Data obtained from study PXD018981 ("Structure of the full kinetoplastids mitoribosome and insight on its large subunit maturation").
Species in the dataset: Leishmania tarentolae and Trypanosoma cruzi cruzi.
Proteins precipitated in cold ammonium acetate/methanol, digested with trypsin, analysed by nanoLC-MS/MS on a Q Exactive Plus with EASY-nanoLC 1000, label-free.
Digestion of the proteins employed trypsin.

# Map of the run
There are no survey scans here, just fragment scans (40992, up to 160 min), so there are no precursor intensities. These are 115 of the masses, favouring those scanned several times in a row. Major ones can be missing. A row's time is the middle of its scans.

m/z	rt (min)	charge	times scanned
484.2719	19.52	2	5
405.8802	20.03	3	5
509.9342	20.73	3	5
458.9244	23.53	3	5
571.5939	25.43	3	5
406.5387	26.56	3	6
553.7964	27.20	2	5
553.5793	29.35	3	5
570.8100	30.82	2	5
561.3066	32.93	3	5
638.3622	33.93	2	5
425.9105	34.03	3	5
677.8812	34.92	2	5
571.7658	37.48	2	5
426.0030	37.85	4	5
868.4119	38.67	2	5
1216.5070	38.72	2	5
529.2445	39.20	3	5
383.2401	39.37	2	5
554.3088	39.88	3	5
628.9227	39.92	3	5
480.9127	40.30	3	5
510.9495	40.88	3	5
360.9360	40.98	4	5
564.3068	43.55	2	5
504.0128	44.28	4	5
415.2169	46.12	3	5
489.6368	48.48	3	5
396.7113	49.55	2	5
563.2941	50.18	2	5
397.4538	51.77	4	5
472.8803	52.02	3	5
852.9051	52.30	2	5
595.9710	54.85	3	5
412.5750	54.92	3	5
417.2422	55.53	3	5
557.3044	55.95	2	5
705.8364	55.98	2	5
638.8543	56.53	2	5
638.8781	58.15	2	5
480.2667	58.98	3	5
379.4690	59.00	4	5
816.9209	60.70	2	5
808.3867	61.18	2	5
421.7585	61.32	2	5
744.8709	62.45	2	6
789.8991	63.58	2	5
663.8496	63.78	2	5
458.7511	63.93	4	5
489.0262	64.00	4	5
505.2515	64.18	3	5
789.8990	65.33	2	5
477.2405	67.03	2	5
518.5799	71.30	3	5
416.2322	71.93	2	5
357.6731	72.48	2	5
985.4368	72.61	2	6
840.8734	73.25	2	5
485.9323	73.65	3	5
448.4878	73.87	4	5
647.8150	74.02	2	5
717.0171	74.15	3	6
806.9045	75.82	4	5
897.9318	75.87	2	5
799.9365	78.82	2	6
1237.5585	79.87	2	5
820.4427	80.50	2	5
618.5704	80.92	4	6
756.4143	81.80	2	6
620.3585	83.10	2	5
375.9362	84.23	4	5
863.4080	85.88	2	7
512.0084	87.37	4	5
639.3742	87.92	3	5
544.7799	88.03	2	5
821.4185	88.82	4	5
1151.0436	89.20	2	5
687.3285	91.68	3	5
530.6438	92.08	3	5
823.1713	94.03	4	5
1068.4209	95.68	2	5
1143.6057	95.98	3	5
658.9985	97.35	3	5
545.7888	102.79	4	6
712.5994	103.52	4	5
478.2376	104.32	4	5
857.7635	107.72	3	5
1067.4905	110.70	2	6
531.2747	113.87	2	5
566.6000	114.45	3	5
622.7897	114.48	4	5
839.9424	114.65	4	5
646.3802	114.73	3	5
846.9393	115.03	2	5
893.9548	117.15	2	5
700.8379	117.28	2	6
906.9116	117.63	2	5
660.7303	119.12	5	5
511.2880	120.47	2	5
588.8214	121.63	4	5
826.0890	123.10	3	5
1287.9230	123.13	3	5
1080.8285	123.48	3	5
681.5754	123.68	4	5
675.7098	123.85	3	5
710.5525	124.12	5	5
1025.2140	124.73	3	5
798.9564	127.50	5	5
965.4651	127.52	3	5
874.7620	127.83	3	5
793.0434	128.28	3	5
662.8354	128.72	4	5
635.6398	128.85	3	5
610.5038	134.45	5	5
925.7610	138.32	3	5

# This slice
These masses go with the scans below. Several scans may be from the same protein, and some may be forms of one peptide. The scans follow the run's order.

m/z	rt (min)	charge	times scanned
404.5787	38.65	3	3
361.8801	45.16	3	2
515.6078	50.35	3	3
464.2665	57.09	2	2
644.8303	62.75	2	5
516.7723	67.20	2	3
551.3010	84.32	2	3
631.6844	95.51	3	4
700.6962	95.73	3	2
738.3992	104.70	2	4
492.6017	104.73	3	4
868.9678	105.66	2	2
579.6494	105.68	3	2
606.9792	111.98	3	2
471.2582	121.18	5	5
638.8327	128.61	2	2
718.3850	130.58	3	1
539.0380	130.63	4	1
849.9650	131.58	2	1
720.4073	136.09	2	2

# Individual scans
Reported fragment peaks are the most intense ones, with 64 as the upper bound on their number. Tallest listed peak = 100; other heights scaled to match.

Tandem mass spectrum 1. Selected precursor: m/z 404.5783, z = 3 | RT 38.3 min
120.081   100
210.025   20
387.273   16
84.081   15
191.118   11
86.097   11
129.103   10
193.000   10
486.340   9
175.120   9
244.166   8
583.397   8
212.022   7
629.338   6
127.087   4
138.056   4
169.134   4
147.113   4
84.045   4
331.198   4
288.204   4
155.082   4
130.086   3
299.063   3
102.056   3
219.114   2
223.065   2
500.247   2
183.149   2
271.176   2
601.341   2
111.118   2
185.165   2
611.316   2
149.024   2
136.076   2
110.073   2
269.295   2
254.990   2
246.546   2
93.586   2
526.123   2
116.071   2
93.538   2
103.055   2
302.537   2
Hits:
- KRGETGPVVLR (99%)
From: Ribosomal protein L11, putative (LtaPh_2722900, A0A640KJI4)
Explained peaks:
120.081   100 = ?
210.025   20 = ?
387.273   16 = y3
84.081   15 = K-NH3 immonium
191.118   11 = ?
86.097   11 = L/I immonium
129.103   10 = ?
193.000   10 = ?
486.340   9 = y4
175.120   9 = y1
244.166   8 = ?
583.397   8 = y5
212.022   7 = ?
629.338   6 = b6
127.087   4 = ?
138.056   4 = ?
169.134   4 = ?
147.113   4 = ?
84.045   4 = E-H2O immonium
331.198   4 = ?
288.204   4 = y2
155.082   4 = ?
130.086   3 = ?
299.063   3 = ?
102.056   3 = E immonium
219.114   2 = ?
223.065   2 = ?
500.247   2 = ?
183.149   2 = ?
271.176   2 = y2-NH3
601.341   2 = a6
111.118   2 = ?
185.165   2 = ?
611.316   2 = ?
149.024   2 = ?
136.076   2 = ?
110.073   2 = ?
269.295   2 = ?
254.990   2 = ?
246.546   2 = ?
93.586   2 = ?
526.123   2 = ?
116.071   2 = ?
93.538   2 = ?
103.055   2 = ?
302.537   2 = ?

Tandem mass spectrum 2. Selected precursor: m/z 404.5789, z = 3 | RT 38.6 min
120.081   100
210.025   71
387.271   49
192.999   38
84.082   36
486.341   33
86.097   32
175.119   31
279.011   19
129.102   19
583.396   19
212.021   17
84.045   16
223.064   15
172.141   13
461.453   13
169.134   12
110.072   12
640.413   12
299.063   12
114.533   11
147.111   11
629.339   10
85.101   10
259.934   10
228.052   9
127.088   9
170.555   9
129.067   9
Same precursor as scan 1 and at about the same time. Shared peaks include that scan's b6, y1, y3, y4 and y5.
Hits:
- KRGETGPVVLR (99%)
From: Ribosomal protein L11, putative (LtaPh_2722900, A0A640KJI4)
Explained peaks:
120.081   100 = ?
210.025   71 = ?
387.271   49 = y3
192.999   38 = ?
84.082   36 = K-NH3 immonium
486.341   33 = y4
86.097   32 = L/I immonium
175.119   31 = y1
279.011   19 = ?
129.102   19 = ?
583.396   19 = y5
212.021   17 = ?
84.045   16 = E-H2O immonium
223.064   15 = ?
172.141   13 = ?
461.453   13 = ?
169.134   12 = ?
110.072   12 = ?
640.413   12 = y6
299.063   12 = ?
114.533   11 = ?
147.111   11 = ?
629.339   10 = b6
85.101   10 = ?
259.934   10 = ?
228.052   9 = ?
127.088   9 = ?
170.555   9 = ?
129.067   9 = ?

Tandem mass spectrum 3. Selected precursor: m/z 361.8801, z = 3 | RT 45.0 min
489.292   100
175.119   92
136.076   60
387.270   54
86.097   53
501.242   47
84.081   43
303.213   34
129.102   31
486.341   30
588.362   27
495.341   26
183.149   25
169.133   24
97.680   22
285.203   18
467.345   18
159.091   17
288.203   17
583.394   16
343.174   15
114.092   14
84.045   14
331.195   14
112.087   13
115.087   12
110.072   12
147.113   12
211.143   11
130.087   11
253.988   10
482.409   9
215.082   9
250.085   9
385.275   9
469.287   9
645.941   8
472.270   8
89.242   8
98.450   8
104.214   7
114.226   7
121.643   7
Relative to scan 1, this peptide measures about 128.09 Da lighter. The peaks in common include that scan's y1, y2, y3, y4 and y5. Shifted by that mass: scan 1's b6 to 501.242 (b5 here).
Hits:
- RGETGPVVLR (99%)
From: Ribosomal protein L11, putative (LtaPh_2722900, A0A640KJI4)
Explained peaks:
489.292   100 = ?
175.119   92 = y1
136.076   60 = ?
387.270   54 = y3
86.097   53 = L/I immonium
501.242   47 = b5
84.081   43 = ?
303.213   34 = ?
129.102   31 = ?
486.341   30 = y4
588.362   27 = ?
495.341   26 = ?
183.149   25 = ?
169.133   24 = ?
97.680   22 = ?
285.203   18 = ?
467.345   18 = ?
159.091   17 = ?
288.203   17 = y2
583.394   16 = y5
343.174   15 = b3
114.092   14 = ?
84.045   14 = E-H2O immonium
331.195   14 = ?
112.087   13 = R-NH3 immonium
115.087   12 = ?
110.072   12 = ?
147.113   12 = ?
211.143   11 = ?
130.087   11 = ?
253.988   10 = ?
482.409   9 = ?
215.082   9 = ?
250.085   9 = ?
385.275   9 = ?
469.287   9 = ?
645.941   8 = ?
472.270   8 = ?
89.242   8 = ?
98.450   8 = ?
104.214   7 = ?
114.226   7 = ?
121.643   7 = ?

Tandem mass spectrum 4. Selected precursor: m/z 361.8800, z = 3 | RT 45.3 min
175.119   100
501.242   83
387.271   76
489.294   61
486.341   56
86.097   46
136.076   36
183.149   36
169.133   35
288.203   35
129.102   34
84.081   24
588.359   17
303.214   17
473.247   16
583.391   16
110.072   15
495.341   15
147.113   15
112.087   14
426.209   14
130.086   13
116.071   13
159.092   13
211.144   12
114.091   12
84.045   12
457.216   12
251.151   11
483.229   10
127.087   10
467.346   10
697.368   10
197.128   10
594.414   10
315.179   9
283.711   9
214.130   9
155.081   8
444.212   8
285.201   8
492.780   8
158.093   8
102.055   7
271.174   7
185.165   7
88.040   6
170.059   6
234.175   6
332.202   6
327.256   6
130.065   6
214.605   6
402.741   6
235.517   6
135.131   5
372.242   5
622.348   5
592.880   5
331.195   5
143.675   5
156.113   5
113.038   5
The same precursor as scan 3 and at about the same time. The peaks in common include that scan's b5, y1, y2, y3, y4 and y5.
Hits:
- RGETGPVVLR (99%)
From: Ribosomal protein L11, putative (LtaPh_2722900, A0A640KJI4)
Explained peaks:
175.119   100 = y1
501.242   83 = b5
387.271   76 = y3
489.294   61 = ?
486.341   56 = y4
86.097   46 = L/I immonium
136.076   36 = ?
183.149   36 = ?
169.133   35 = int. PV-CO
288.203   35 = y2
129.102   34 = ?
84.081   24 = ?
588.359   17 = ?
303.214   17 = ?
473.247   16 = a5
583.391   16 = y5
110.072   15 = ?
495.341   15 = ?
147.113   15 = ?
112.087   14 = R-NH3 immonium
426.209   14 = b4-H2O
130.086   13 = ?
116.071   13 = ?
159.092   13 = ?
211.144   12 = ?
114.091   12 = ?
84.045   12 = E-H2O immonium
457.216   12 = ?
251.151   11 = ?
483.229   10 = b5-H2O
127.087   10 = int. GP-CO
467.346   10 = ?
697.368   10 = b7
197.128   10 = int. PV
594.414   10 = ?
315.179   9 = a3
283.711   9 = ?
214.130   9 = b2
155.081   8 = int. GP
444.212   8 = ?
285.201   8 = ?
492.780   8 = ?
158.093   8 = y1-NH3
102.055   7 = E immonium
271.174   7 = y2-NH3
185.165   7 = ?
88.040   6 = ?
170.059   6 = ?
234.175   6 = ?
332.202   6 = ?
327.256   6 = ?
130.065   6 = ?
214.605   6 = ?
402.741   6 = ?
235.517   6 = ?
135.131   5 = ?
372.242   5 = ?
622.348   5 = ?
592.880   5 = ?
331.195   5 = ?
143.675   5 = ?
156.113   5 = ?
113.038   5 = ?

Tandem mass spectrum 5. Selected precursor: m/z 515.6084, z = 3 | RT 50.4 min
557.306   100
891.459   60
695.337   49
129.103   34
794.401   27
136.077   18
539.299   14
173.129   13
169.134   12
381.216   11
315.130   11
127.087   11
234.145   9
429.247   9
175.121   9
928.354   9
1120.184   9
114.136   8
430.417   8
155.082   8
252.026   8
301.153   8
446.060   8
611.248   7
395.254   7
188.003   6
Hits:
- AGKAATGPPVGQEFSK (90%)
From: Ribosomal protein L11, putative (LtaPh_2722900, A0A640KJI4)
Explained peaks:
557.306   100 = b7
891.459   60 = y8
695.337   49 = y6
129.103   34 = y1-H2O
794.401   27 = y7
136.077   18 = ?
539.299   14 = b7-H2O
173.129   13 = ?
169.134   12 = ?
381.216   11 = y3
315.130   11 = int. GQE
127.087   11 = int. GP-CO
234.145   9 = y2
429.247   9 = ?
175.121   9 = ?
928.354   9 = ?
1120.184   9 = ?
114.136   8 = ?
430.417   8 = ?
155.082   8 = int. GP
252.026   8 = ?
301.153   8 = int. AATG
446.060   8 = ?
611.248   7 = ?
395.254   7 = ?
188.003   6 = ?

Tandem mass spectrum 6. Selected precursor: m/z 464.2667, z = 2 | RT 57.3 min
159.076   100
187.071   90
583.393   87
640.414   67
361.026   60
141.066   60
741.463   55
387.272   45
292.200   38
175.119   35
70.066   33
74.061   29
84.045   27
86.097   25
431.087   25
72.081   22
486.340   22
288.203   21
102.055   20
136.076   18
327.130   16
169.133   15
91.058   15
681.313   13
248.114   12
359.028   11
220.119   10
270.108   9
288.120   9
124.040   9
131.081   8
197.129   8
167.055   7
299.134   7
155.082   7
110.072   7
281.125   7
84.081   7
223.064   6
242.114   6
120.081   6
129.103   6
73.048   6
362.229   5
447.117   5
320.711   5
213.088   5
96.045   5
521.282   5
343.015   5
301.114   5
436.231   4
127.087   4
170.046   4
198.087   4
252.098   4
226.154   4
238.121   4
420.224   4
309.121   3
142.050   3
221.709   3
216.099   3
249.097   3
Against scan 4, the neutral mass is about 156.10 Da lighter. Recurring here: that scan's y1, y2, y3, y4 and y5.
Hits:
- GETGPVVLR (99%)
From: Ribosomal protein L11, putative (LtaPh_2722900, A0A640KJI4)
Explained peaks:
159.076   100 = a2
187.071   90 = b2
583.393   87 = y5
640.414   67 = y6
361.026   60 = ?
141.066   60 = ?
741.463   55 = y7
387.272   45 = y3
292.200   38 = y5 2+
175.119   35 = y1
70.066   33 = P immonium
74.061   29 = T immonium
84.045   27 = E-H2O immonium
86.097   25 = L/I immonium
431.087   25 = ?
72.081   22 = V immonium
486.340   22 = y4
288.203   21 = y2
102.055   20 = E immonium
136.076   18 = ?
327.130   16 = b4-H2O
169.133   15 = int. PV-CO
91.058   15 = ?
681.313   13 = ?
248.114   12 = ?
359.028   11 = ?
220.119   10 = ?
270.108   9 = b3-H2O
288.120   9 = b3
124.040   9 = ?
131.081   8 = ?
197.129   8 = int. PV
167.055   7 = ?
299.134   7 = ?
155.082   7 = int. GP
110.072   7 = ?
281.125   7 = ?
84.081   7 = ?
223.064   6 = ?
242.114   6 = ?
120.081   6 = ?
129.103   6 = ?
73.048   6 = ?
362.229   5 = y7-H2O 2+
447.117   5 = ?
320.711   5 = y6 2+
213.088   5 = ?
96.045   5 = ?
521.282   5 = ?
343.015   5 = ?
301.114   5 = ?
436.231   4 = ?
127.087   4 = int. GP-CO
170.046   4 = ?
198.087   4 = ?
252.098   4 = ?
226.154   4 = ?
238.121   4 = ?
420.224   4 = ?
309.121   3 = ?
142.050   3 = ?
221.709   3 = ?
216.099   3 = ?
249.097   3 = ?

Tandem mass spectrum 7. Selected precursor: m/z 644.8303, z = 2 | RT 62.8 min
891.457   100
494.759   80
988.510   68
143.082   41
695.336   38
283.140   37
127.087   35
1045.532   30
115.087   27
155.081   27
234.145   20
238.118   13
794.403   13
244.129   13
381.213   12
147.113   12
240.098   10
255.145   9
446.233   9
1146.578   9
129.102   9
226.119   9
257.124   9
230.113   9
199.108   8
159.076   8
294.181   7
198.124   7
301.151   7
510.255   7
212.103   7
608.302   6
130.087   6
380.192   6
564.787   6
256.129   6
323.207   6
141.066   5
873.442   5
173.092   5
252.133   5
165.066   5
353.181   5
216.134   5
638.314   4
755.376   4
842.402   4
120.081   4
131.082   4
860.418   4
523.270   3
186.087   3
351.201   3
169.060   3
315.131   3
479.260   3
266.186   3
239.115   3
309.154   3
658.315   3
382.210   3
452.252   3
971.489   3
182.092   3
Against scan 5, the neutral mass is about 256.16 Da lighter. The peaks in common include scan 5's y2, y3, y6, y7 and y8. Moved by the same mass: scan 5's b7 to 301.151 (b4 here).
Hits:
- AATGPPVGQEFSK (99%)
From: Ribosomal protein L11, putative (LtaPh_2722900, A0A640KJI4)
Explained peaks:
891.457   100 = y8
494.759   80 = y9 2+
988.510   68 = y9
143.082   41 = b2
695.336   38 = y6
283.140   37 = b4-H2O
127.087   35 = int. GP-CO
1045.532   30 = y10
115.087   27 = a2
155.081   27 = int. GP
234.145   20 = y2
238.118   13 = int. TGP-H2O
794.403   13 = y7
244.129   13 = b3
381.213   12 = y3
147.113   12 = y1
240.098   10 = ?
255.145   9 = ?
446.233   9 = y8 2+
1146.578   9 = y11
129.102   9 = y1-H2O
226.119   9 = b3-H2O
257.124   9 = ?
230.113   9 = int. ATG
199.108   8 = ?
159.076   8 = int. TG
294.181   7 = int. PPV
198.124   7 = ?
301.151   7 = b4
510.255   7 = y4
212.103   7 = int. ATG-H2O
608.302   6 = int. PPVGQE
130.087   6 = y1-NH3
380.192   6 = b5-H2O
564.787   6 = y11-H2O 2+
256.129   6 = int. TGP
323.207   6 = ?
141.066   5 = int. TG-H2O
873.442   5 = y8-H2O
173.092   5 = int. AT
252.133   5 = int. GPP
165.066   5 = ?
353.181   5 = int. TGPP
216.134   5 = a3
638.314   4 = y5
755.376   4 = ?
842.402   4 = ?
120.081   4 = F immonium
131.082   4 = int. TG-CO
860.418   4 = ?
523.270   3 = y10 2+
186.087   3 = int. GQ
351.201   3 = int. GPPV
169.060   3 = ?
315.131   3 = int. GQE
479.260   3 = int. PPVGQ
266.186   3 = ?
239.115   3 = ?
309.154   3 = ?
658.315   3 = int. PVGQEF
382.210   3 = int. PVGQ
452.252   3 = ?
971.489   3 = y9-NH3
182.092   3 = ?

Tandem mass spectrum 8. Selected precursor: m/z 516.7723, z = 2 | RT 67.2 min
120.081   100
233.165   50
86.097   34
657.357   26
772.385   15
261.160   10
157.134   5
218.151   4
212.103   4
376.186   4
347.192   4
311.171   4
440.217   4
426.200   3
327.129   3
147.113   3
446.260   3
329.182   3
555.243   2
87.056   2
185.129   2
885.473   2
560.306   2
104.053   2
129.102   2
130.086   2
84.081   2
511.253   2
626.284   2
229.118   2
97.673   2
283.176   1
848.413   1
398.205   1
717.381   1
Hits:
- FLDPNVEAK (99%)
From: Ribosomal protein L11, putative (LtaPh_2722900, A0A640KJI4)
Explained peaks:
120.081   100 = F immonium
233.165   50 = a2
86.097   34 = L/I immonium
657.357   26 = y6
772.385   15 = y7
261.160   10 = b2
157.134   5 = ?
218.151   4 = y2
212.103   4 = int. PN
376.186   4 = b3
347.192   4 = y3
311.171   4 = int. PNV
440.217   4 = int. LDPN
426.200   3 = int. DPNV
327.129   3 = int. DPN
147.113   3 = y1
446.260   3 = y4
329.182   3 = y6 2+
555.243   2 = ?
87.056   2 = N immonium
185.129   2 = ?
885.473   2 = y8
560.306   2 = y5
104.053   2 = ?
129.102   2 = y1-H2O
130.086   2 = y1-NH3
84.081   2 = K-NH3 immonium
511.253   2 = int. PNVEA
626.284   2 = ?
229.118   2 = int. LD
97.673   2 = ?
283.176   1 = ?
848.413   1 = ?
398.205   1 = ?
717.381   1 = ?

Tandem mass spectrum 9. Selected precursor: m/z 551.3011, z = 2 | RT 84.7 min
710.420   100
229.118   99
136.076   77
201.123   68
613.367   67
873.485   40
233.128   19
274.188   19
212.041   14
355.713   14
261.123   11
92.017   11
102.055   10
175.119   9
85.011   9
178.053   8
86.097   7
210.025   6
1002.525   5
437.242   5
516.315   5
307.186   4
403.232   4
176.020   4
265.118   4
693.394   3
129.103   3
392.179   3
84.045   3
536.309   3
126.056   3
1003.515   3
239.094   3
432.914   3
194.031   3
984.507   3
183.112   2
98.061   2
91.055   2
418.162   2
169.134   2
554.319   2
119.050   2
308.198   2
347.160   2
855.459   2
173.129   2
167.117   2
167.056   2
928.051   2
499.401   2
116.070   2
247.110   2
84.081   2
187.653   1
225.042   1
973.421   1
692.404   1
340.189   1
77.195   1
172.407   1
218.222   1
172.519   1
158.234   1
Hits:
- VEYPPIEVR (99%)
From: Ribosomal protein L11, putative (LtaPh_2722900, A0A640KJI4)
Explained peaks:
710.420   100 = y6
229.118   99 = b2
136.076   77 = Y immonium
201.123   68 = a2
613.367   67 = y5
873.485   40 = y7
233.128   19 = int. YP-CO
274.188   19 = y2
212.041   14 = ?
355.713   14 = y6 2+
261.123   11 = int. YP
92.017   11 = ?
102.055   10 = E immonium
175.119   9 = y1
85.011   9 = ?
178.053   8 = ?
86.097   7 = L/I immonium
210.025   6 = ?
1002.525   5 = y8
437.242   5 = y7 2+
516.315   5 = y4
307.186   4 = y5 2+
403.232   4 = y3
176.020   4 = ?
265.118   4 = ?
693.394   3 = y6-NH3
129.103   3 = ?
392.179   3 = b3
84.045   3 = E-H2O immonium
536.309   3 = int. PPIEV
126.056   3 = ?
1003.515   3 = ?
239.094   3 = ?
432.914   3 = ?
194.031   3 = ?
984.507   3 = y8-H2O
183.112   2 = ?
98.061   2 = ?
91.055   2 = ?
418.162   2 = ?
169.134   2 = ?
554.319   2 = ?
119.050   2 = ?
308.198   2 = int. PPI
347.160   2 = ?
855.459   2 = ?
173.129   2 = ?
167.117   2 = ?
167.056   2 = ?
928.051   2 = ?
499.401   2 = ?
116.070   2 = ?
247.110   2 = ?
84.081   2 = ?
187.653   1 = ?
225.042   1 = ?
973.421   1 = ?
692.404   1 = y6-H2O
340.189   1 = int. PIE
77.195   1 = ?
172.407   1 = ?
218.222   1 = ?
172.519   1 = ?
158.234   1 = ?

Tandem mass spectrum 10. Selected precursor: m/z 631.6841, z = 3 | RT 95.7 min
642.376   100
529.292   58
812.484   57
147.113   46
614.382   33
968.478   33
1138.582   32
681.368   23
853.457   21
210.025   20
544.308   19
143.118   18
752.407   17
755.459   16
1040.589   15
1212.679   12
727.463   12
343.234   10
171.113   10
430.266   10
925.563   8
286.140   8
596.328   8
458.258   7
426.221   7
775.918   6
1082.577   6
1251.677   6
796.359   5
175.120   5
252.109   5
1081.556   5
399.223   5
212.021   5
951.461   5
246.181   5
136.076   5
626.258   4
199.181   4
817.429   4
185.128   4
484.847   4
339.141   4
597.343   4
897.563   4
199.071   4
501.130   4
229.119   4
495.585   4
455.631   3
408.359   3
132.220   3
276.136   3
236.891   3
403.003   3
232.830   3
Hits:
- RMGIAIIGIDTAHNSPVK (99%)
From: Ribosomal protein L11, putative (LtaPh_2722900, A0A640KJI4)
Explained peaks:
642.376   100 = b6
529.292   58 = b5
812.484   57 = b8
147.113   46 = y1
614.382   33 = a6
968.478   33 = y9
1138.582   32 = y11
681.368   23 = y6
853.457   21 = y8
210.025   20 = ?
544.308   19 = y5
143.118   18 = int. GI-CO
752.407   17 = y7
755.459   16 = b7
1040.589   15 = b10
1212.679   12 = b12
727.463   12 = a7
343.234   10 = y3
171.113   10 = int. GI
430.266   10 = y4
925.563   8 = b9
286.140   8 = int. GID
596.328   8 = ?
458.258   7 = b4
426.221   7 = ?
775.918   6 = b15 2+
1082.577   6 = ?
1251.677   6 = y12
796.359   5 = ?
175.120   5 = ?
252.109   5 = int. HN
1081.556   5 = y10
399.223   5 = int. IGID
212.021   5 = ?
951.461   5 = y9-NH3
246.181   5 = y2
136.076   5 = ?
626.258   4 = ?
199.181   4 = ?
817.429   4 = ?
185.128   4 = int. IA
484.847   4 = ?
339.141   4 = int. HNS
597.343   4 = ?
897.563   4 = ?
199.071   4 = ?
501.130   4 = ?
229.119   4 = int. ID
495.585   4 = ?
455.631   3 = ?
408.359   3 = ?
132.220   3 = ?
276.136   3 = ?
236.891   3 = ?
403.003   3 = ?
232.830   3 = ?

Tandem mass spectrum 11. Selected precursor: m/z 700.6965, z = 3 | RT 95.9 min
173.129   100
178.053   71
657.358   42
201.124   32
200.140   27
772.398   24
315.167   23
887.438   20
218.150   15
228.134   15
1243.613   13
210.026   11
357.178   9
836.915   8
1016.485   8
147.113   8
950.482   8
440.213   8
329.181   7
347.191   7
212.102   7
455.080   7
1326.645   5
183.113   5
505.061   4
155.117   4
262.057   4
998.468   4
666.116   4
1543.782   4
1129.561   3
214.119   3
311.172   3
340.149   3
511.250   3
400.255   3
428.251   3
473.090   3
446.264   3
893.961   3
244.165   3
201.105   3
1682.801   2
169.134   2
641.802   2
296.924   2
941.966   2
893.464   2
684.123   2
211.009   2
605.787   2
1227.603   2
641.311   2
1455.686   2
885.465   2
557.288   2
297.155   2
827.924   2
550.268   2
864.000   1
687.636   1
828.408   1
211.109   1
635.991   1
Against scan 8, this peptide measures about 1067.54 Da heavier. Recurring here: scan 8's y1, y2, y3, y4, y6, y6 2+, y7 and y8.
Hits:
- TVNIEPGSNRFLDPNVEAK (99%)
From: Ribosomal protein L11, putative (LtaPh_2722900, A0A640KJI4)
Explained peaks:
173.129   100 = a2
178.053   71 = ?
657.358   42 = y6
201.124   32 = b2
200.140   27 = y2-H2O
772.398   24 = y7
315.167   23 = b3
887.438   20 = ?
218.150   15 = y2
228.134   15 = int. NI
1243.613   13 = ?
210.026   11 = ?
357.178   9 = int. NIE
836.915   8 = y15 2+
1016.485   8 = ?
147.113   8 = y1
950.482   8 = y17 2+
440.213   8 = int. LDPN
329.181   7 = y6 2+
347.191   7 = y3
212.102   7 = int. PN
455.080   7 = ?
1326.645   5 = ?
183.113   5 = b2-H2O
505.061   4 = ?
155.117   4 = ?
262.057   4 = ?
998.468   4 = ?
666.116   4 = ?
1543.782   4 = y14
1129.561   3 = ?
214.119   3 = int. VN
311.172   3 = int. PNV
340.149   3 = ?
511.250   3 = int. PNVEA
400.255   3 = a4
428.251   3 = b4
473.090   3 = ?
446.264   3 = y4
893.961   3 = y16 2+ iso1
244.165   3 = ?
201.105   3 = ?
1682.801   2 = ?
169.134   2 = ?
641.802   2 = ?
296.924   2 = ?
941.966   2 = b17 2+
893.464   2 = y16 2+
684.123   2 = ?
211.009   2 = ?
605.787   2 = ?
1227.603   2 = ?
641.311   2 = ?
1455.686   2 = ?
885.465   2 = y8
557.288   2 = b5
297.155   2 = b3-H2O
827.924   2 = b15 2+
550.268   2 = ?
864.000   1 = ?
687.636   1 = ?
828.408   1 = y15-NH3 2+
211.109   1 = ?
635.991   1 = ?

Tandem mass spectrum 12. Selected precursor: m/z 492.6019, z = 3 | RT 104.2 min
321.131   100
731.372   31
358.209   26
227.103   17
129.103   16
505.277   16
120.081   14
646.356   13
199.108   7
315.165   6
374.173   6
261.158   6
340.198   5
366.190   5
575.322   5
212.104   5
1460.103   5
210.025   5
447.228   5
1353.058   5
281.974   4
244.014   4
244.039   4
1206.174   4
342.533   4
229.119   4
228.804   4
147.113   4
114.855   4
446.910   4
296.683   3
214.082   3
Hits:
- AKDIFAVPEFPNK (99%)
From: Ribosomal protein L11, putative (LtaPh_2722900, A0A640KJI4)
Explained peaks:
321.131   100 = ?
731.372   31 = y6
358.209   26 = y3
227.103   17 = ?
129.103   16 = y1-H2O
505.277   16 = y4
120.081   14 = F immonium
646.356   13 = b6
199.108   7 = ?
315.165   6 = b3
374.173   6 = int. PEF
261.158   6 = y2
340.198   5 = y3-H2O
366.190   5 = y6 2+
575.322   5 = b5
212.104   5 = ?
1460.103   5 = ?
210.025   5 = ?
447.228   5 = int. DIFA
1353.058   5 = ?
281.974   4 = ?
244.014   4 = ?
244.039   4 = ?
1206.174   4 = ?
342.533   4 = ?
229.119   4 = ?
228.804   4 = ?
147.113   4 = y1
114.855   4 = ?
446.910   4 = ?
296.683   3 = ?
214.082   3 = ?

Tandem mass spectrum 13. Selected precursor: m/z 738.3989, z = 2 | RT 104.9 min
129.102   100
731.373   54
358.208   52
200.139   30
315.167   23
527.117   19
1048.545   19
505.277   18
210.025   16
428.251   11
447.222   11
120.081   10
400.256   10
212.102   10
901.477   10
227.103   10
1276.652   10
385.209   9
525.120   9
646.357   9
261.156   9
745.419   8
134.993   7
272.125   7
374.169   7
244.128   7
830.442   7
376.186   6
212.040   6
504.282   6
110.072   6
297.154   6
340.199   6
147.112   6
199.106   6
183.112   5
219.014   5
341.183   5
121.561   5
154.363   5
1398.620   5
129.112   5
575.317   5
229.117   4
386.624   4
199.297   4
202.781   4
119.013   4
Same neutral mass as scan 12, in a different charge state. Recurring here: scan 12's b3, b5, b6, y1, y2, y3, y4 and y6.
Hits:
- AKDIFAVPEFPNK (99%)
From: Ribosomal protein L11, putative (LtaPh_2722900, A0A640KJI4)
Explained peaks:
129.102   100 = y1-H2O
731.373   54 = y6
358.208   52 = y3
200.139   30 = b2
315.167   23 = b3
527.117   19 = ?
1048.545   19 = y9
505.277   18 = y4
210.025   16 = ?
428.251   11 = b4
447.222   11 = int. DIFA
120.081   10 = F immonium
400.256   10 = a4
212.102   10 = int. PN
901.477   10 = y8
227.103   10 = int. PE
1276.652   10 = y11
385.209   9 = ?
525.120   9 = ?
646.357   9 = b6
261.156   9 = y2
745.419   8 = b7
134.993   7 = ?
272.125   7 = ?
374.169   7 = int. PEF
244.128   7 = y2-NH3
830.442   7 = y7
376.186   6 = int. DIF
212.040   6 = ?
504.282   6 = int. KDIF
110.072   6 = ?
297.154   6 = b3-H2O
340.199   6 = y3-H2O
147.112   6 = y1
199.106   6 = int. PE-CO
183.112   5 = b2-NH3
219.014   5 = ?
341.183   5 = y3-NH3
121.561   5 = ?
154.363   5 = ?
1398.620   5 = ?
129.112   5 = ?
575.317   5 = b5
229.117   4 = int. DI
386.624   4 = ?
199.297   4 = ?
202.781   4 = ?
119.013   4 = ?

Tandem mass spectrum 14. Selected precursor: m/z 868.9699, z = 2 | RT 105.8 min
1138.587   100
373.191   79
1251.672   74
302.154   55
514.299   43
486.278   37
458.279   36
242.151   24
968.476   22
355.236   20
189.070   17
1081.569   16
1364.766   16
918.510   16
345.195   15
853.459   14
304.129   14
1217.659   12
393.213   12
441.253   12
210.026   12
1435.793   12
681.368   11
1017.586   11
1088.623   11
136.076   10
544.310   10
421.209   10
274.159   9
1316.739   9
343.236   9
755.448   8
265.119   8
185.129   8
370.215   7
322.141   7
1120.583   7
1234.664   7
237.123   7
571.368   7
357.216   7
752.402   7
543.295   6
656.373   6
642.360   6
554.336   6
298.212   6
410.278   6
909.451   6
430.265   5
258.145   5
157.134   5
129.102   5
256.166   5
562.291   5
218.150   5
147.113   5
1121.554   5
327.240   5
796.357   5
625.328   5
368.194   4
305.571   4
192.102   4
Compared with scan 10, the neutral mass is about 156.11 Da lighter. The peaks in common include scan 10's y5, y6, y7, y8, y9, y10, y11 and y12. Moved by the same mass: that scan's b4 to 302.154 (b3 here), b5 to 373.191 (b4 here), b6 to 486.278 (b5 here), b8 to 656.373 (b7 here).
Hits:
- MGIAIIGIDTAHNSPVK (99%)
From: Ribosomal protein L11, putative (LtaPh_2722900, A0A640KJI4)
Explained peaks:
1138.587   100 = y11
373.191   79 = b4
1251.672   74 = y12
302.154   55 = b3
514.299   43 = ?
486.278   37 = b5
458.279   36 = a5
242.151   24 = int. GIA
968.476   22 = y9
355.236   20 = int. GIAI
189.070   17 = b2
1081.569   16 = y10
1364.766   16 = y13
918.510   16 = ?
345.195   15 = a4
853.459   14 = y8
304.129   14 = ?
1217.659   12 = ?
393.213   12 = ?
441.253   12 = ?
210.026   12 = ?
1435.793   12 = y14
681.368   11 = y6
1017.586   11 = ?
1088.623   11 = ?
136.076   10 = ?
544.310   10 = y5
421.209   10 = ?
274.159   9 = a3
1316.739   9 = ?
343.236   9 = y3
755.448   8 = ?
265.119   8 = ?
185.129   8 = int. IA
370.215   7 = ?
322.141   7 = ?
1120.583   7 = y11-H2O
1234.664   7 = y12-NH3
237.123   7 = ?
571.368   7 = ?
357.216   7 = ?
752.402   7 = y7
543.295   6 = ?
656.373   6 = b7
642.360   6 = ?
554.336   6 = ?
298.212   6 = int. IAI
410.278   6 = ?
909.451   6 = ?
430.265   5 = y4
258.145   5 = ?
157.134   5 = int. IA-CO
129.102   5 = y1-H2O
256.166   5 = ?
562.291   5 = ?
218.150   5 = ?
147.113   5 = y1
1121.554   5 = y11-NH3
327.240   5 = ?
796.357   5 = ?
625.328   5 = ?
368.194   4 = ?
305.571   4 = ?
192.102   4 = ?
Further peaks fit a co-eluting peptide: YTGVVEAVYLQPGAAAK, charge 2, m/z 868.97; its peaks: y2 218.150, b2 265.119, b3 322.141, b4 421.209, y6 514.299, y7 642.360, y9 918.510, y12 1217.659

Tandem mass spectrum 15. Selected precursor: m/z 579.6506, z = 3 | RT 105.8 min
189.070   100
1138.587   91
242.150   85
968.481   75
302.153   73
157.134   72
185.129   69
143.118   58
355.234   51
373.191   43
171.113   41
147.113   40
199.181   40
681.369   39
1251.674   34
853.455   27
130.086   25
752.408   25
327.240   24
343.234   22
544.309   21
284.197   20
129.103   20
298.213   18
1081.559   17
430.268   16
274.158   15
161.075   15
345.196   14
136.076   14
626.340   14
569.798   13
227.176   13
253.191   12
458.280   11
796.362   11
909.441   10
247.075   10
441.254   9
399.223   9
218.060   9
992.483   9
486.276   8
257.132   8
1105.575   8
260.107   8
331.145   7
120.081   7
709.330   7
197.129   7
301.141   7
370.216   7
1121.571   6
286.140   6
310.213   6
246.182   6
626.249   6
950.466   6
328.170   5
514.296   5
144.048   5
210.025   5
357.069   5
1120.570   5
Same neutral mass as scan 14, at another charge and at about the same time. The peaks in common include scan 14's y5, y6, y7, y8, y9, y10, y11 and y12.
Hits:
- MGIAIIGIDTAHNSPVK (99%)
From: Ribosomal protein L11, putative (LtaPh_2722900, A0A640KJI4)
Explained peaks:
189.070   100 = b2
1138.587   91 = y11
242.150   85 = int. GIA
968.481   75 = y9
302.153   73 = b3
157.134   72 = int. IA-CO
185.129   69 = int. IA
143.118   58 = int. GI-CO
355.234   51 = int. GIAI
373.191   43 = b4
171.113   41 = int. GI
147.113   40 = y1
199.181   40 = int. II-CO
681.369   39 = y6
1251.674   34 = y12
853.455   27 = y8
130.086   25 = y1-NH3
752.408   25 = y7
327.240   24 = ?
343.234   22 = y3
544.309   21 = y5
284.197   20 = int. IIG
129.103   20 = y1-H2O
298.213   18 = int. IAI
1081.559   17 = y10
430.268   16 = y4
274.158   15 = a3
161.075   15 = a2
345.196   14 = a4
136.076   14 = ?
626.340   14 = y12 2+
569.798   13 = y11 2+
227.176   13 = int. II
253.191   12 = ?
458.280   11 = a5
796.362   11 = ?
909.441   10 = ?
247.075   10 = ?
441.254   9 = ?
399.223   9 = int. IGID
218.060   9 = ?
992.483   9 = ?
486.276   8 = b5
257.132   8 = ?
1105.575   8 = ?
260.107   8 = ?
331.145   7 = ?
120.081   7 = ?
709.330   7 = ?
197.129   7 = int. PV
301.141   7 = ?
370.216   7 = ?
1121.571   6 = y11-NH3
286.140   6 = int. GID
310.213   6 = ?
246.182   6 = y2
626.249   6 = ?
950.466   6 = y9-H2O
328.170   5 = ?
514.296   5 = ?
144.048   5 = ?
210.025   5 = ?
357.069   5 = ?
1120.570   5 = y11-H2O

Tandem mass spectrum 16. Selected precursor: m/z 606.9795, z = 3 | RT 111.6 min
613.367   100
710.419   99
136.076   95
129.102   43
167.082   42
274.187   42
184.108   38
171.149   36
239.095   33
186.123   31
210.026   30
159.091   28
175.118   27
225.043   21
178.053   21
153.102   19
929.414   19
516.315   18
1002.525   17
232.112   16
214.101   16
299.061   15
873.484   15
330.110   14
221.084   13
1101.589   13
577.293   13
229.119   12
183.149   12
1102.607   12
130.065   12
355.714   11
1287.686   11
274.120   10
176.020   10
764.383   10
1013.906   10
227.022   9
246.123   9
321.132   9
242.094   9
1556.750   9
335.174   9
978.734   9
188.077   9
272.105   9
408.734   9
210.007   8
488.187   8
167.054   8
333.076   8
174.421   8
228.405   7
Relative to scan 9, this peptide measures about 717.33 Da heavier. The peaks in common include that scan's y1, y2, y4, y5, y6, y6 2+, y7 and y8.
Hits:
- QMSWGKVEYPPIEVR (99%)
From: Ribosomal protein L11, putative (LtaPh_2722900, A0A640KJI4)
Explained peaks:
613.367   100 = y5
710.419   99 = y6
136.076   95 = Y immonium
129.102   43 = ?
167.082   42 = ?
274.187   42 = y2
184.108   38 = ?
171.149   36 = ?
239.095   33 = ?
186.123   31 = int. GK
210.026   30 = ?
159.091   28 = W immonium
175.118   27 = y1
225.043   21 = ?
178.053   21 = ?
153.102   19 = ?
929.414   19 = b8-NH3
516.315   18 = y4
1002.525   17 = y8
232.112   16 = a2
214.101   16 = ?
299.061   15 = ?
873.484   15 = y7
330.110   14 = b3-NH3
221.084   13 = ?
1101.589   13 = y9
577.293   13 = ?
229.119   12 = int. VE
183.149   12 = ?
1102.607   12 = ?
130.065   12 = ?
355.714   11 = y6 2+
1287.686   11 = ?
274.120   10 = int. SW
176.020   10 = ?
764.383   10 = ?
1013.906   10 = ?
227.022   9 = ?
246.123   9 = int. SW-CO
321.132   9 = ?
242.094   9 = b2-H2O
1556.750   9 = ?
335.174   9 = ?
978.734   9 = ?
188.077   9 = ?
272.105   9 = ?
408.734   9 = ?
210.007   8 = ?
488.187   8 = ?
167.054   8 = ?
333.076   8 = ?
174.421   8 = ?
228.405   7 = ?

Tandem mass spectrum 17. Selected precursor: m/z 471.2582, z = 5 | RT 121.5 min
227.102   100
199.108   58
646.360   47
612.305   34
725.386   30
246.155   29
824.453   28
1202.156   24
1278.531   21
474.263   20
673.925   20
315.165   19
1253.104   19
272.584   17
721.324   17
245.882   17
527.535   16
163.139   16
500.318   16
Hits:
- AKDIFAVPEFPNKAVLHNWR (90%)
From: Ribosomal protein L11, putative (LtaPh_2722900, A0A640KJI4)
Explained peaks:
227.102   100 = ?
199.108   58 = ?
646.360   47 = b6
612.305   34 = y4
725.386   30 = y5
246.155   29 = ?
824.453   28 = y6
1202.156   24 = ?
1278.531   21 = ?
474.263   20 = ?
673.925   20 = ?
315.165   19 = b3
1253.104   19 = ?
272.584   17 = ?
721.324   17 = ?
245.882   17 = ?
527.535   16 = ?
163.139   16 = ?
500.318   16 = ?

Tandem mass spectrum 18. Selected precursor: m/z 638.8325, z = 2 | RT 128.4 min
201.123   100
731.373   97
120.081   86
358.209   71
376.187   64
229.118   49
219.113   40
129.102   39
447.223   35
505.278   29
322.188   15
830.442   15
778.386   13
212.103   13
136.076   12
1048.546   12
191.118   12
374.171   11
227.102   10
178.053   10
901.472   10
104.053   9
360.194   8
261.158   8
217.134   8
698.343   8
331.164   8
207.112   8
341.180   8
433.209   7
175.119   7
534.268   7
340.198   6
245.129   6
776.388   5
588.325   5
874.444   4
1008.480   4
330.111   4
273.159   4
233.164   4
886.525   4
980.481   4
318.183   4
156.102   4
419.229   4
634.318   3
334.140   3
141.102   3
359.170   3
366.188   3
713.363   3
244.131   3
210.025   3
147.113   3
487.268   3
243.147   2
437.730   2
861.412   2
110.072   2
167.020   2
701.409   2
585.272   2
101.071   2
Against scan 13, this peptide measures about 199.13 Da lighter. The peaks in common include scan 13's y1, y2, y3, y4, y6, y7, y8 and y9. Shifted by that mass: scan 13's b4 to 229.118 (b2 here), b5 to 376.187 (b3 here), b6 to 447.223 (b4 here).
Hits:
- DIFAVPEFPNK (99%)
From: Ribosomal protein L11, putative (LtaPh_2722900, A0A640KJI4)
Explained peaks:
201.123   100 = a2
731.373   97 = y6
120.081   86 = F immonium
358.209   71 = y3
376.187   64 = b3
229.118   49 = b2
219.113   40 = int. FA
129.102   39 = y1-H2O
447.223   35 = b4
505.278   29 = y4
322.188   15 = ?
830.442   15 = y7
778.386   13 = ?
212.103   13 = int. PN
136.076   12 = ?
1048.546   12 = y9
191.118   12 = int. FA-CO
374.171   11 = int. PEF
227.102   10 = int. PE
178.053   10 = ?
901.472   10 = y8
104.053   9 = ?
360.194   8 = ?
261.158   8 = y2
217.134   8 = int. FP-CO
698.343   8 = ?
331.164   8 = ?
207.112   8 = ?
341.180   8 = y3-NH3
433.209   7 = ?
175.119   7 = ?
534.268   7 = ?
340.198   6 = y3-H2O
245.129   6 = int. FP
776.388   5 = ?
588.325   5 = ?
874.444   4 = ?
1008.480   4 = ?
330.111   4 = ?
273.159   4 = ?
233.164   4 = ?
886.525   4 = ?
980.481   4 = ?
318.183   4 = int. FAV
156.102   4 = ?
419.229   4 = a4
634.318   3 = y5
334.140   3 = ?
141.102   3 = ?
359.170   3 = int. FPN
366.188   3 = y6 2+
713.363   3 = y6-H2O
244.131   3 = y2-NH3
210.025   3 = ?
147.113   3 = y1
487.268   3 = y4-H2O
243.147   2 = y2-H2O
437.730   2 = ?
861.412   2 = ?
110.072   2 = ?
167.020   2 = ?
701.409   2 = ?
585.272   2 = ?
101.071   2 = ?

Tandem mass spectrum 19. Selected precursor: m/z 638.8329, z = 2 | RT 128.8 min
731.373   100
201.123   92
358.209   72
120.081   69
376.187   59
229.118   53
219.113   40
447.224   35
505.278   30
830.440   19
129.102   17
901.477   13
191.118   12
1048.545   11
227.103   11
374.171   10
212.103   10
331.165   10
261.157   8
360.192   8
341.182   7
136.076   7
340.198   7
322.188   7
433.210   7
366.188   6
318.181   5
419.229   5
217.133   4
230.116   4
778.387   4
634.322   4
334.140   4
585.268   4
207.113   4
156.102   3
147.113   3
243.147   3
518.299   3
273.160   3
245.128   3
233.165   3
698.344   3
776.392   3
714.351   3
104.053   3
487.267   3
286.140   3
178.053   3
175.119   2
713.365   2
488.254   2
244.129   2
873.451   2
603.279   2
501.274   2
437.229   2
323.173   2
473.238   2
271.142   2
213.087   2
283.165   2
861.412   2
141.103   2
Same precursor as scan 18 and at about the same time. Shared peaks include scan 18's y3, y4, y5, y6, y6 2+, y7, y8 and y9.
Hits:
- DIFAVPEFPNK (99%)
From: Ribosomal protein L11, putative (LtaPh_2722900, A0A640KJI4)
Explained peaks:
731.373   100 = y6
201.123   92 = a2
358.209   72 = y3
120.081   69 = F immonium
376.187   59 = b3
229.118   53 = b2
219.113   40 = int. FA
447.224   35 = b4
505.278   30 = y4
830.440   19 = y7
129.102   17 = y1-H2O
901.477   13 = y8
191.118   12 = int. FA-CO
1048.545   11 = y9
227.103   11 = int. PE
374.171   10 = int. PEF
212.103   10 = int. PN
331.165   10 = ?
261.157   8 = y2
360.192   8 = ?
341.182   7 = y3-NH3
136.076   7 = ?
340.198   7 = y3-H2O
322.188   7 = ?
433.210   7 = ?
366.188   6 = y6 2+
318.181   5 = int. FAV
419.229   5 = a4
217.133   4 = int. FP-CO
230.116   4 = ?
778.387   4 = ?
634.322   4 = y5
334.140   4 = ?
585.268   4 = int. PEFPN
207.113   4 = ?
156.102   3 = ?
147.113   3 = y1
243.147   3 = y2-H2O
518.299   3 = ?
273.160   3 = ?
245.128   3 = int. FP
233.165   3 = ?
698.344   3 = ?
776.392   3 = ?
714.351   3 = y6-NH3
104.053   3 = ?
487.267   3 = y4-H2O
286.140   3 = ?
178.053   3 = ?
175.119   2 = ?
713.365   2 = y6-H2O
488.254   2 = y4-NH3
244.129   2 = y2-NH3
873.451   2 = ?
603.279   2 = ?
501.274   2 = ?
437.229   2 = ?
323.173   2 = ?
473.238   2 = int. VPEF
271.142   2 = ?
213.087   2 = ?
283.165   2 = ?
861.412   2 = ?
141.103   2 = ?

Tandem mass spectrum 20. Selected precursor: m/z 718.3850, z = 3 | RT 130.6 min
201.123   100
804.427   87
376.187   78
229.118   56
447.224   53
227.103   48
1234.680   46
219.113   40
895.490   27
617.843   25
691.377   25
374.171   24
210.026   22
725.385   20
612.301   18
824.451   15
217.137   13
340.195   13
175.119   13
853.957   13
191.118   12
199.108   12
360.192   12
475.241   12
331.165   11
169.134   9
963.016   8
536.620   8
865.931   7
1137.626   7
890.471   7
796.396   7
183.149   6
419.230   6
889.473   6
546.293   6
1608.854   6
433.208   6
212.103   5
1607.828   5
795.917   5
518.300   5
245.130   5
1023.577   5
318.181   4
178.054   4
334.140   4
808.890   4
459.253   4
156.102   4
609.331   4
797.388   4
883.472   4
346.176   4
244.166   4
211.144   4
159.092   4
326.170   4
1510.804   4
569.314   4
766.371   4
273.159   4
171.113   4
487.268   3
Against scan 17, this peptide measures about 199.12 Da lighter. The peaks in common include that scan's y4, y5 and y6.
Hits:
- DIFAVPEFPNKAVLHNWR (99%)
From: Ribosomal protein L11, putative (LtaPh_2722900, A0A640KJI4)
Explained peaks:
201.123   100 = a2
804.427   87 = y13 2+
376.187   78 = b3
229.118   56 = b2
447.224   53 = b4
227.103   48 = int. PE
1234.680   46 = y10
219.113   40 = int. FA
895.490   27 = y7
617.843   25 = y10 2+
691.377   25 = y11 2+
374.171   24 = int. PEF
210.026   22 = ?
725.385   20 = y5
612.301   18 = y4
824.451   15 = y6
217.137   13 = ?
340.195   13 = int. PNK
175.119   13 = y1
853.957   13 = y14 2+
191.118   12 = int. FA-CO
199.108   12 = int. PE-CO
360.192   12 = ?
475.241   12 = y3
331.165   11 = ?
169.134   9 = ?
963.016   8 = y16 2+
536.620   8 = ?
865.931   7 = ?
1137.626   7 = y9
890.471   7 = ?
796.396   7 = ?
183.149   6 = ?
419.230   6 = a4
889.473   6 = y15 2+
546.293   6 = b5
1608.854   6 = ?
433.208   6 = ?
212.103   5 = int. PN
1607.828   5 = ?
795.917   5 = y13-NH3 2+
518.300   5 = a5
245.130   5 = int. FP
1023.577   5 = y8
318.181   4 = int. FAV
178.054   4 = ?
334.140   4 = ?
808.890   4 = ?
459.253   4 = ?
156.102   4 = ?
609.331   4 = y10-NH3 2+
797.388   4 = ?
883.472   4 = ?
346.176   4 = ?
244.166   4 = ?
211.144   4 = ?
159.092   4 = W immonium
326.170   4 = int. VPE
1510.804   4 = y12
569.314   4 = y9 2+
766.371   4 = ?
273.159   4 = ?
171.113   4 = int. AV
487.268   3 = int. FPNK

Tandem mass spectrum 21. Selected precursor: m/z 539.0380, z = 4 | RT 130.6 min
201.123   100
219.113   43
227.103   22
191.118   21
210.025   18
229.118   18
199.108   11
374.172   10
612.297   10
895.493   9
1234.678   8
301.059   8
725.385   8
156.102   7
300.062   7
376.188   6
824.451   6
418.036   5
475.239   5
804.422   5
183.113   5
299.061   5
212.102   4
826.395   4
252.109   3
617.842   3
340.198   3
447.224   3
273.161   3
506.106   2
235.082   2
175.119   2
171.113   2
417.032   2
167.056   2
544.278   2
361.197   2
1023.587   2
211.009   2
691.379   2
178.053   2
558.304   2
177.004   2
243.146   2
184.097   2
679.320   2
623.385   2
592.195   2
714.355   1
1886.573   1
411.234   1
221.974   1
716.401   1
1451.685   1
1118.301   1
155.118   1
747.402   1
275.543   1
Same neutral mass as scan 20, in a different charge state and at about the same time. Shared peaks include that scan's y5, y6, y7, y8, y10, y10 2+, y11 2+ and y13 2+.
Hits:
- DIFAVPEFPNKAVLHNWR (99%)
From: Ribosomal protein L11, putative (LtaPh_2722900, A0A640KJI4)
Explained peaks:
201.123   100 = a2
219.113   43 = int. FA
227.103   22 = int. PE
191.118   21 = int. FA-CO
210.025   18 = ?
229.118   18 = b2
199.108   11 = int. PE-CO
374.172   10 = int. PEF
612.297   10 = y4
895.493   9 = y7
1234.678   8 = y10
301.059   8 = ?
725.385   8 = y5
156.102   7 = ?
300.062   7 = ?
376.188   6 = b3
824.451   6 = y6
418.036   5 = ?
475.239   5 = y3
804.422   5 = y13 2+
183.113   5 = ?
299.061   5 = ?
212.102   4 = int. PN
826.395   4 = ?
252.109   3 = int. HN
617.842   3 = y10 2+
340.198   3 = int. PNK
447.224   3 = b4
273.161   3 = ?
506.106   2 = ?
235.082   2 = ?
175.119   2 = y1
171.113   2 = int. AV
417.032   2 = ?
167.056   2 = ?
544.278   2 = ?
361.197   2 = y2
1023.587   2 = y8
211.009   2 = ?
691.379   2 = y11 2+
178.053   2 = ?
558.304   2 = ?
177.004   2 = ?
243.146   2 = int. NK
184.097   2 = ?
679.320   2 = ?
623.385   2 = int. PNKAVL
592.195   2 = ?
714.355   1 = ?
1886.573   1 = ?
411.234   1 = int. PNKA
221.974   1 = ?
716.401   1 = ?
1451.685   1 = ?
1118.301   1 = ?
155.118   1 = ?
747.402   1 = ?
275.543   1 = ?

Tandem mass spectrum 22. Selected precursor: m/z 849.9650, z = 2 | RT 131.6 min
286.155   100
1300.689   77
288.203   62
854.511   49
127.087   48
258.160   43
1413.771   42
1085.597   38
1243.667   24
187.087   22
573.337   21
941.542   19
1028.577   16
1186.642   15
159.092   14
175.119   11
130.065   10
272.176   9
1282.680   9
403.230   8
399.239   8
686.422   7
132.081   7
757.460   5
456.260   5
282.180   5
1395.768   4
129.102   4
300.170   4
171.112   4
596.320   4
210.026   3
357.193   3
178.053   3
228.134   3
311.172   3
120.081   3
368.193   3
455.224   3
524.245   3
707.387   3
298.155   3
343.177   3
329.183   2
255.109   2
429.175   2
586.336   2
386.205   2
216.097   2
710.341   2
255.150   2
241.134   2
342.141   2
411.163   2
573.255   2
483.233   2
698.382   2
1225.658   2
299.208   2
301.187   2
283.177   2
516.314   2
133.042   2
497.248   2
Hits: none found

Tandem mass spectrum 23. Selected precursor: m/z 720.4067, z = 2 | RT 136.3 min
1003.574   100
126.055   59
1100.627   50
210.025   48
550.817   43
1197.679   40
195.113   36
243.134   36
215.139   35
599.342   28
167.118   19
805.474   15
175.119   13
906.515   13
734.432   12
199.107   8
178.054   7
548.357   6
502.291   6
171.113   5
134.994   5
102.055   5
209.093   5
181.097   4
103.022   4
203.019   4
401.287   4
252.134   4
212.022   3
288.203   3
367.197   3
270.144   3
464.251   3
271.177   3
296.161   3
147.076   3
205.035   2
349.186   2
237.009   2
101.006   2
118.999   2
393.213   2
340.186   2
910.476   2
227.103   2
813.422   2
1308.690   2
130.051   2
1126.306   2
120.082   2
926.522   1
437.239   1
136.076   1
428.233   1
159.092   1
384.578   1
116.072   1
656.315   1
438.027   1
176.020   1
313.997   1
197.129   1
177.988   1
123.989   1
Hits:
- IEPPPTAWFLLR (50%)
- IEPPPTAWFILR (50%)
The sequence fits with Ile and with Leu.
From: Ribosomal protein L11, putative (LtaPh_2722900, A0A640KJI4)
Explained peaks for the first candidate:
1003.574   100 = y8
126.055   59 = ?
1100.627   50 = y9
210.025   48 = ?
550.817   43 = y9 2+
1197.679   40 = y10
195.113   36 = int. PP
243.134   36 = b2
215.139   35 = a2
599.342   28 = y10 2+
167.118   19 = int. PP-CO
805.474   15 = y6
175.119   13 = y1
906.515   13 = y7
734.432   12 = y5
199.107   8 = int. PT
178.054   7 = ?
548.357   6 = y4
502.291   6 = y8 2+
171.113   5 = int. PT-CO
134.994   5 = ?
102.055   5 = E immonium
209.093   5 = int. EP-H2O
181.097   4 = int. PT-H2O
103.022   4 = ?
203.019   4 = ?
401.287   4 = y3
252.134   4 = int. PTA-H2O
212.022   3 = ?
288.203   3 = y2
367.197   3 = int. PPTA
270.144   3 = int. PTA
464.251   3 = int. PPPTA
271.177   3 = y2-NH3
296.161   3 = int. PPT
147.076   3 = ?
205.035   2 = ?
349.186   2 = ?
237.009   2 = ?
101.006   2 = ?
118.999   2 = ?
393.213   2 = int. PPPT
340.186   2 = b3
910.476   2 = ?
227.103   2 = int. EP
813.422   2 = ?
1308.690   2 = ?
130.051   2 = ?
1126.306   2 = ?
120.082   2 = F immonium
926.522   1 = ?
437.239   1 = b4
136.076   1 = ?
428.233   1 = ?
159.092   1 = W immonium
384.578   1 = ?
116.072   1 = ?
656.315   1 = ?
438.027   1 = ?
176.020   1 = ?
313.997   1 = ?
197.129   1 = ?
177.988   1 = ?
123.989   1 = ?

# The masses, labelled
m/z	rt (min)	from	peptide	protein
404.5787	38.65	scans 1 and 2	KRGETGPVVLR	Ribosomal protein L11, putative (A0A640KJI4)
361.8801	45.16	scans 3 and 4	RGETGPVVLR	Ribosomal protein L11, putative (A0A640KJI4)
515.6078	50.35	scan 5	AGKAATGPPVGQEFSK	Ribosomal protein L11, putative (A0A640KJI4)
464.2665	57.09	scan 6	GETGPVVLR	Ribosomal protein L11, putative (A0A640KJI4)
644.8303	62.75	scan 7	AATGPPVGQEFSK	Ribosomal protein L11, putative (A0A640KJI4)
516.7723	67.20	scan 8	FLDPNVEAK	Ribosomal protein L11, putative (A0A640KJI4)
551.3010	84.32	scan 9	VEYPPIEVR	Ribosomal protein L11, putative (A0A640KJI4)
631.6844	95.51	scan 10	RMGIAIIGIDTAHNSPVK	Ribosomal protein L11, putative (A0A640KJI4)
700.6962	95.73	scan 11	TVNIEPGSNRFLDPNVEAK	Ribosomal protein L11, putative (A0A640KJI4)
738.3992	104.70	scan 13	AKDIFAVPEFPNK	Ribosomal protein L11, putative (A0A640KJI4)
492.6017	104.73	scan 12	AKDIFAVPEFPNK	Ribosomal protein L11, putative (A0A640KJI4)
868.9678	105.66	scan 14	MGIAIIGIDTAHNSPVK	Ribosomal protein L11, putative (A0A640KJI4)
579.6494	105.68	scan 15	MGIAIIGIDTAHNSPVK	Ribosomal protein L11, putative (A0A640KJI4)
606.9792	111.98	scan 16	QMSWGKVEYPPIEVR	Ribosomal protein L11, putative (A0A640KJI4)
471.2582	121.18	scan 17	AKDIFAVPEFPNKAVLHNWR	Ribosomal protein L11, putative (A0A640KJI4)
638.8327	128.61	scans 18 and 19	DIFAVPEFPNK	Ribosomal protein L11, putative (A0A640KJI4)
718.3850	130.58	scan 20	DIFAVPEFPNKAVLHNWR	Ribosomal protein L11, putative (A0A640KJI4)
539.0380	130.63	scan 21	DIFAVPEFPNKAVLHNWR	Ribosomal protein L11, putative (A0A640KJI4)
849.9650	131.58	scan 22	unknown	-
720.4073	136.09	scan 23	IEPPPTAWFLLR (I or L uncertain)	Ribosomal protein L11, putative (A0A640KJI4)

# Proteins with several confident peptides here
- Scans 1, 2, 3, 4, 5, 6, 7, 8, 9, 10, 11, 12, 13, 14, 15, 16, 17, 18, 19, 20, 21 and 23: 16 peptides of Ribosomal protein L11, putative (LtaPh_2722900, A0A640KJI4). These scans cover residues 16-54, 59-74, 116-127, 132-142, 162-176 and 186-203 of its 345 residues.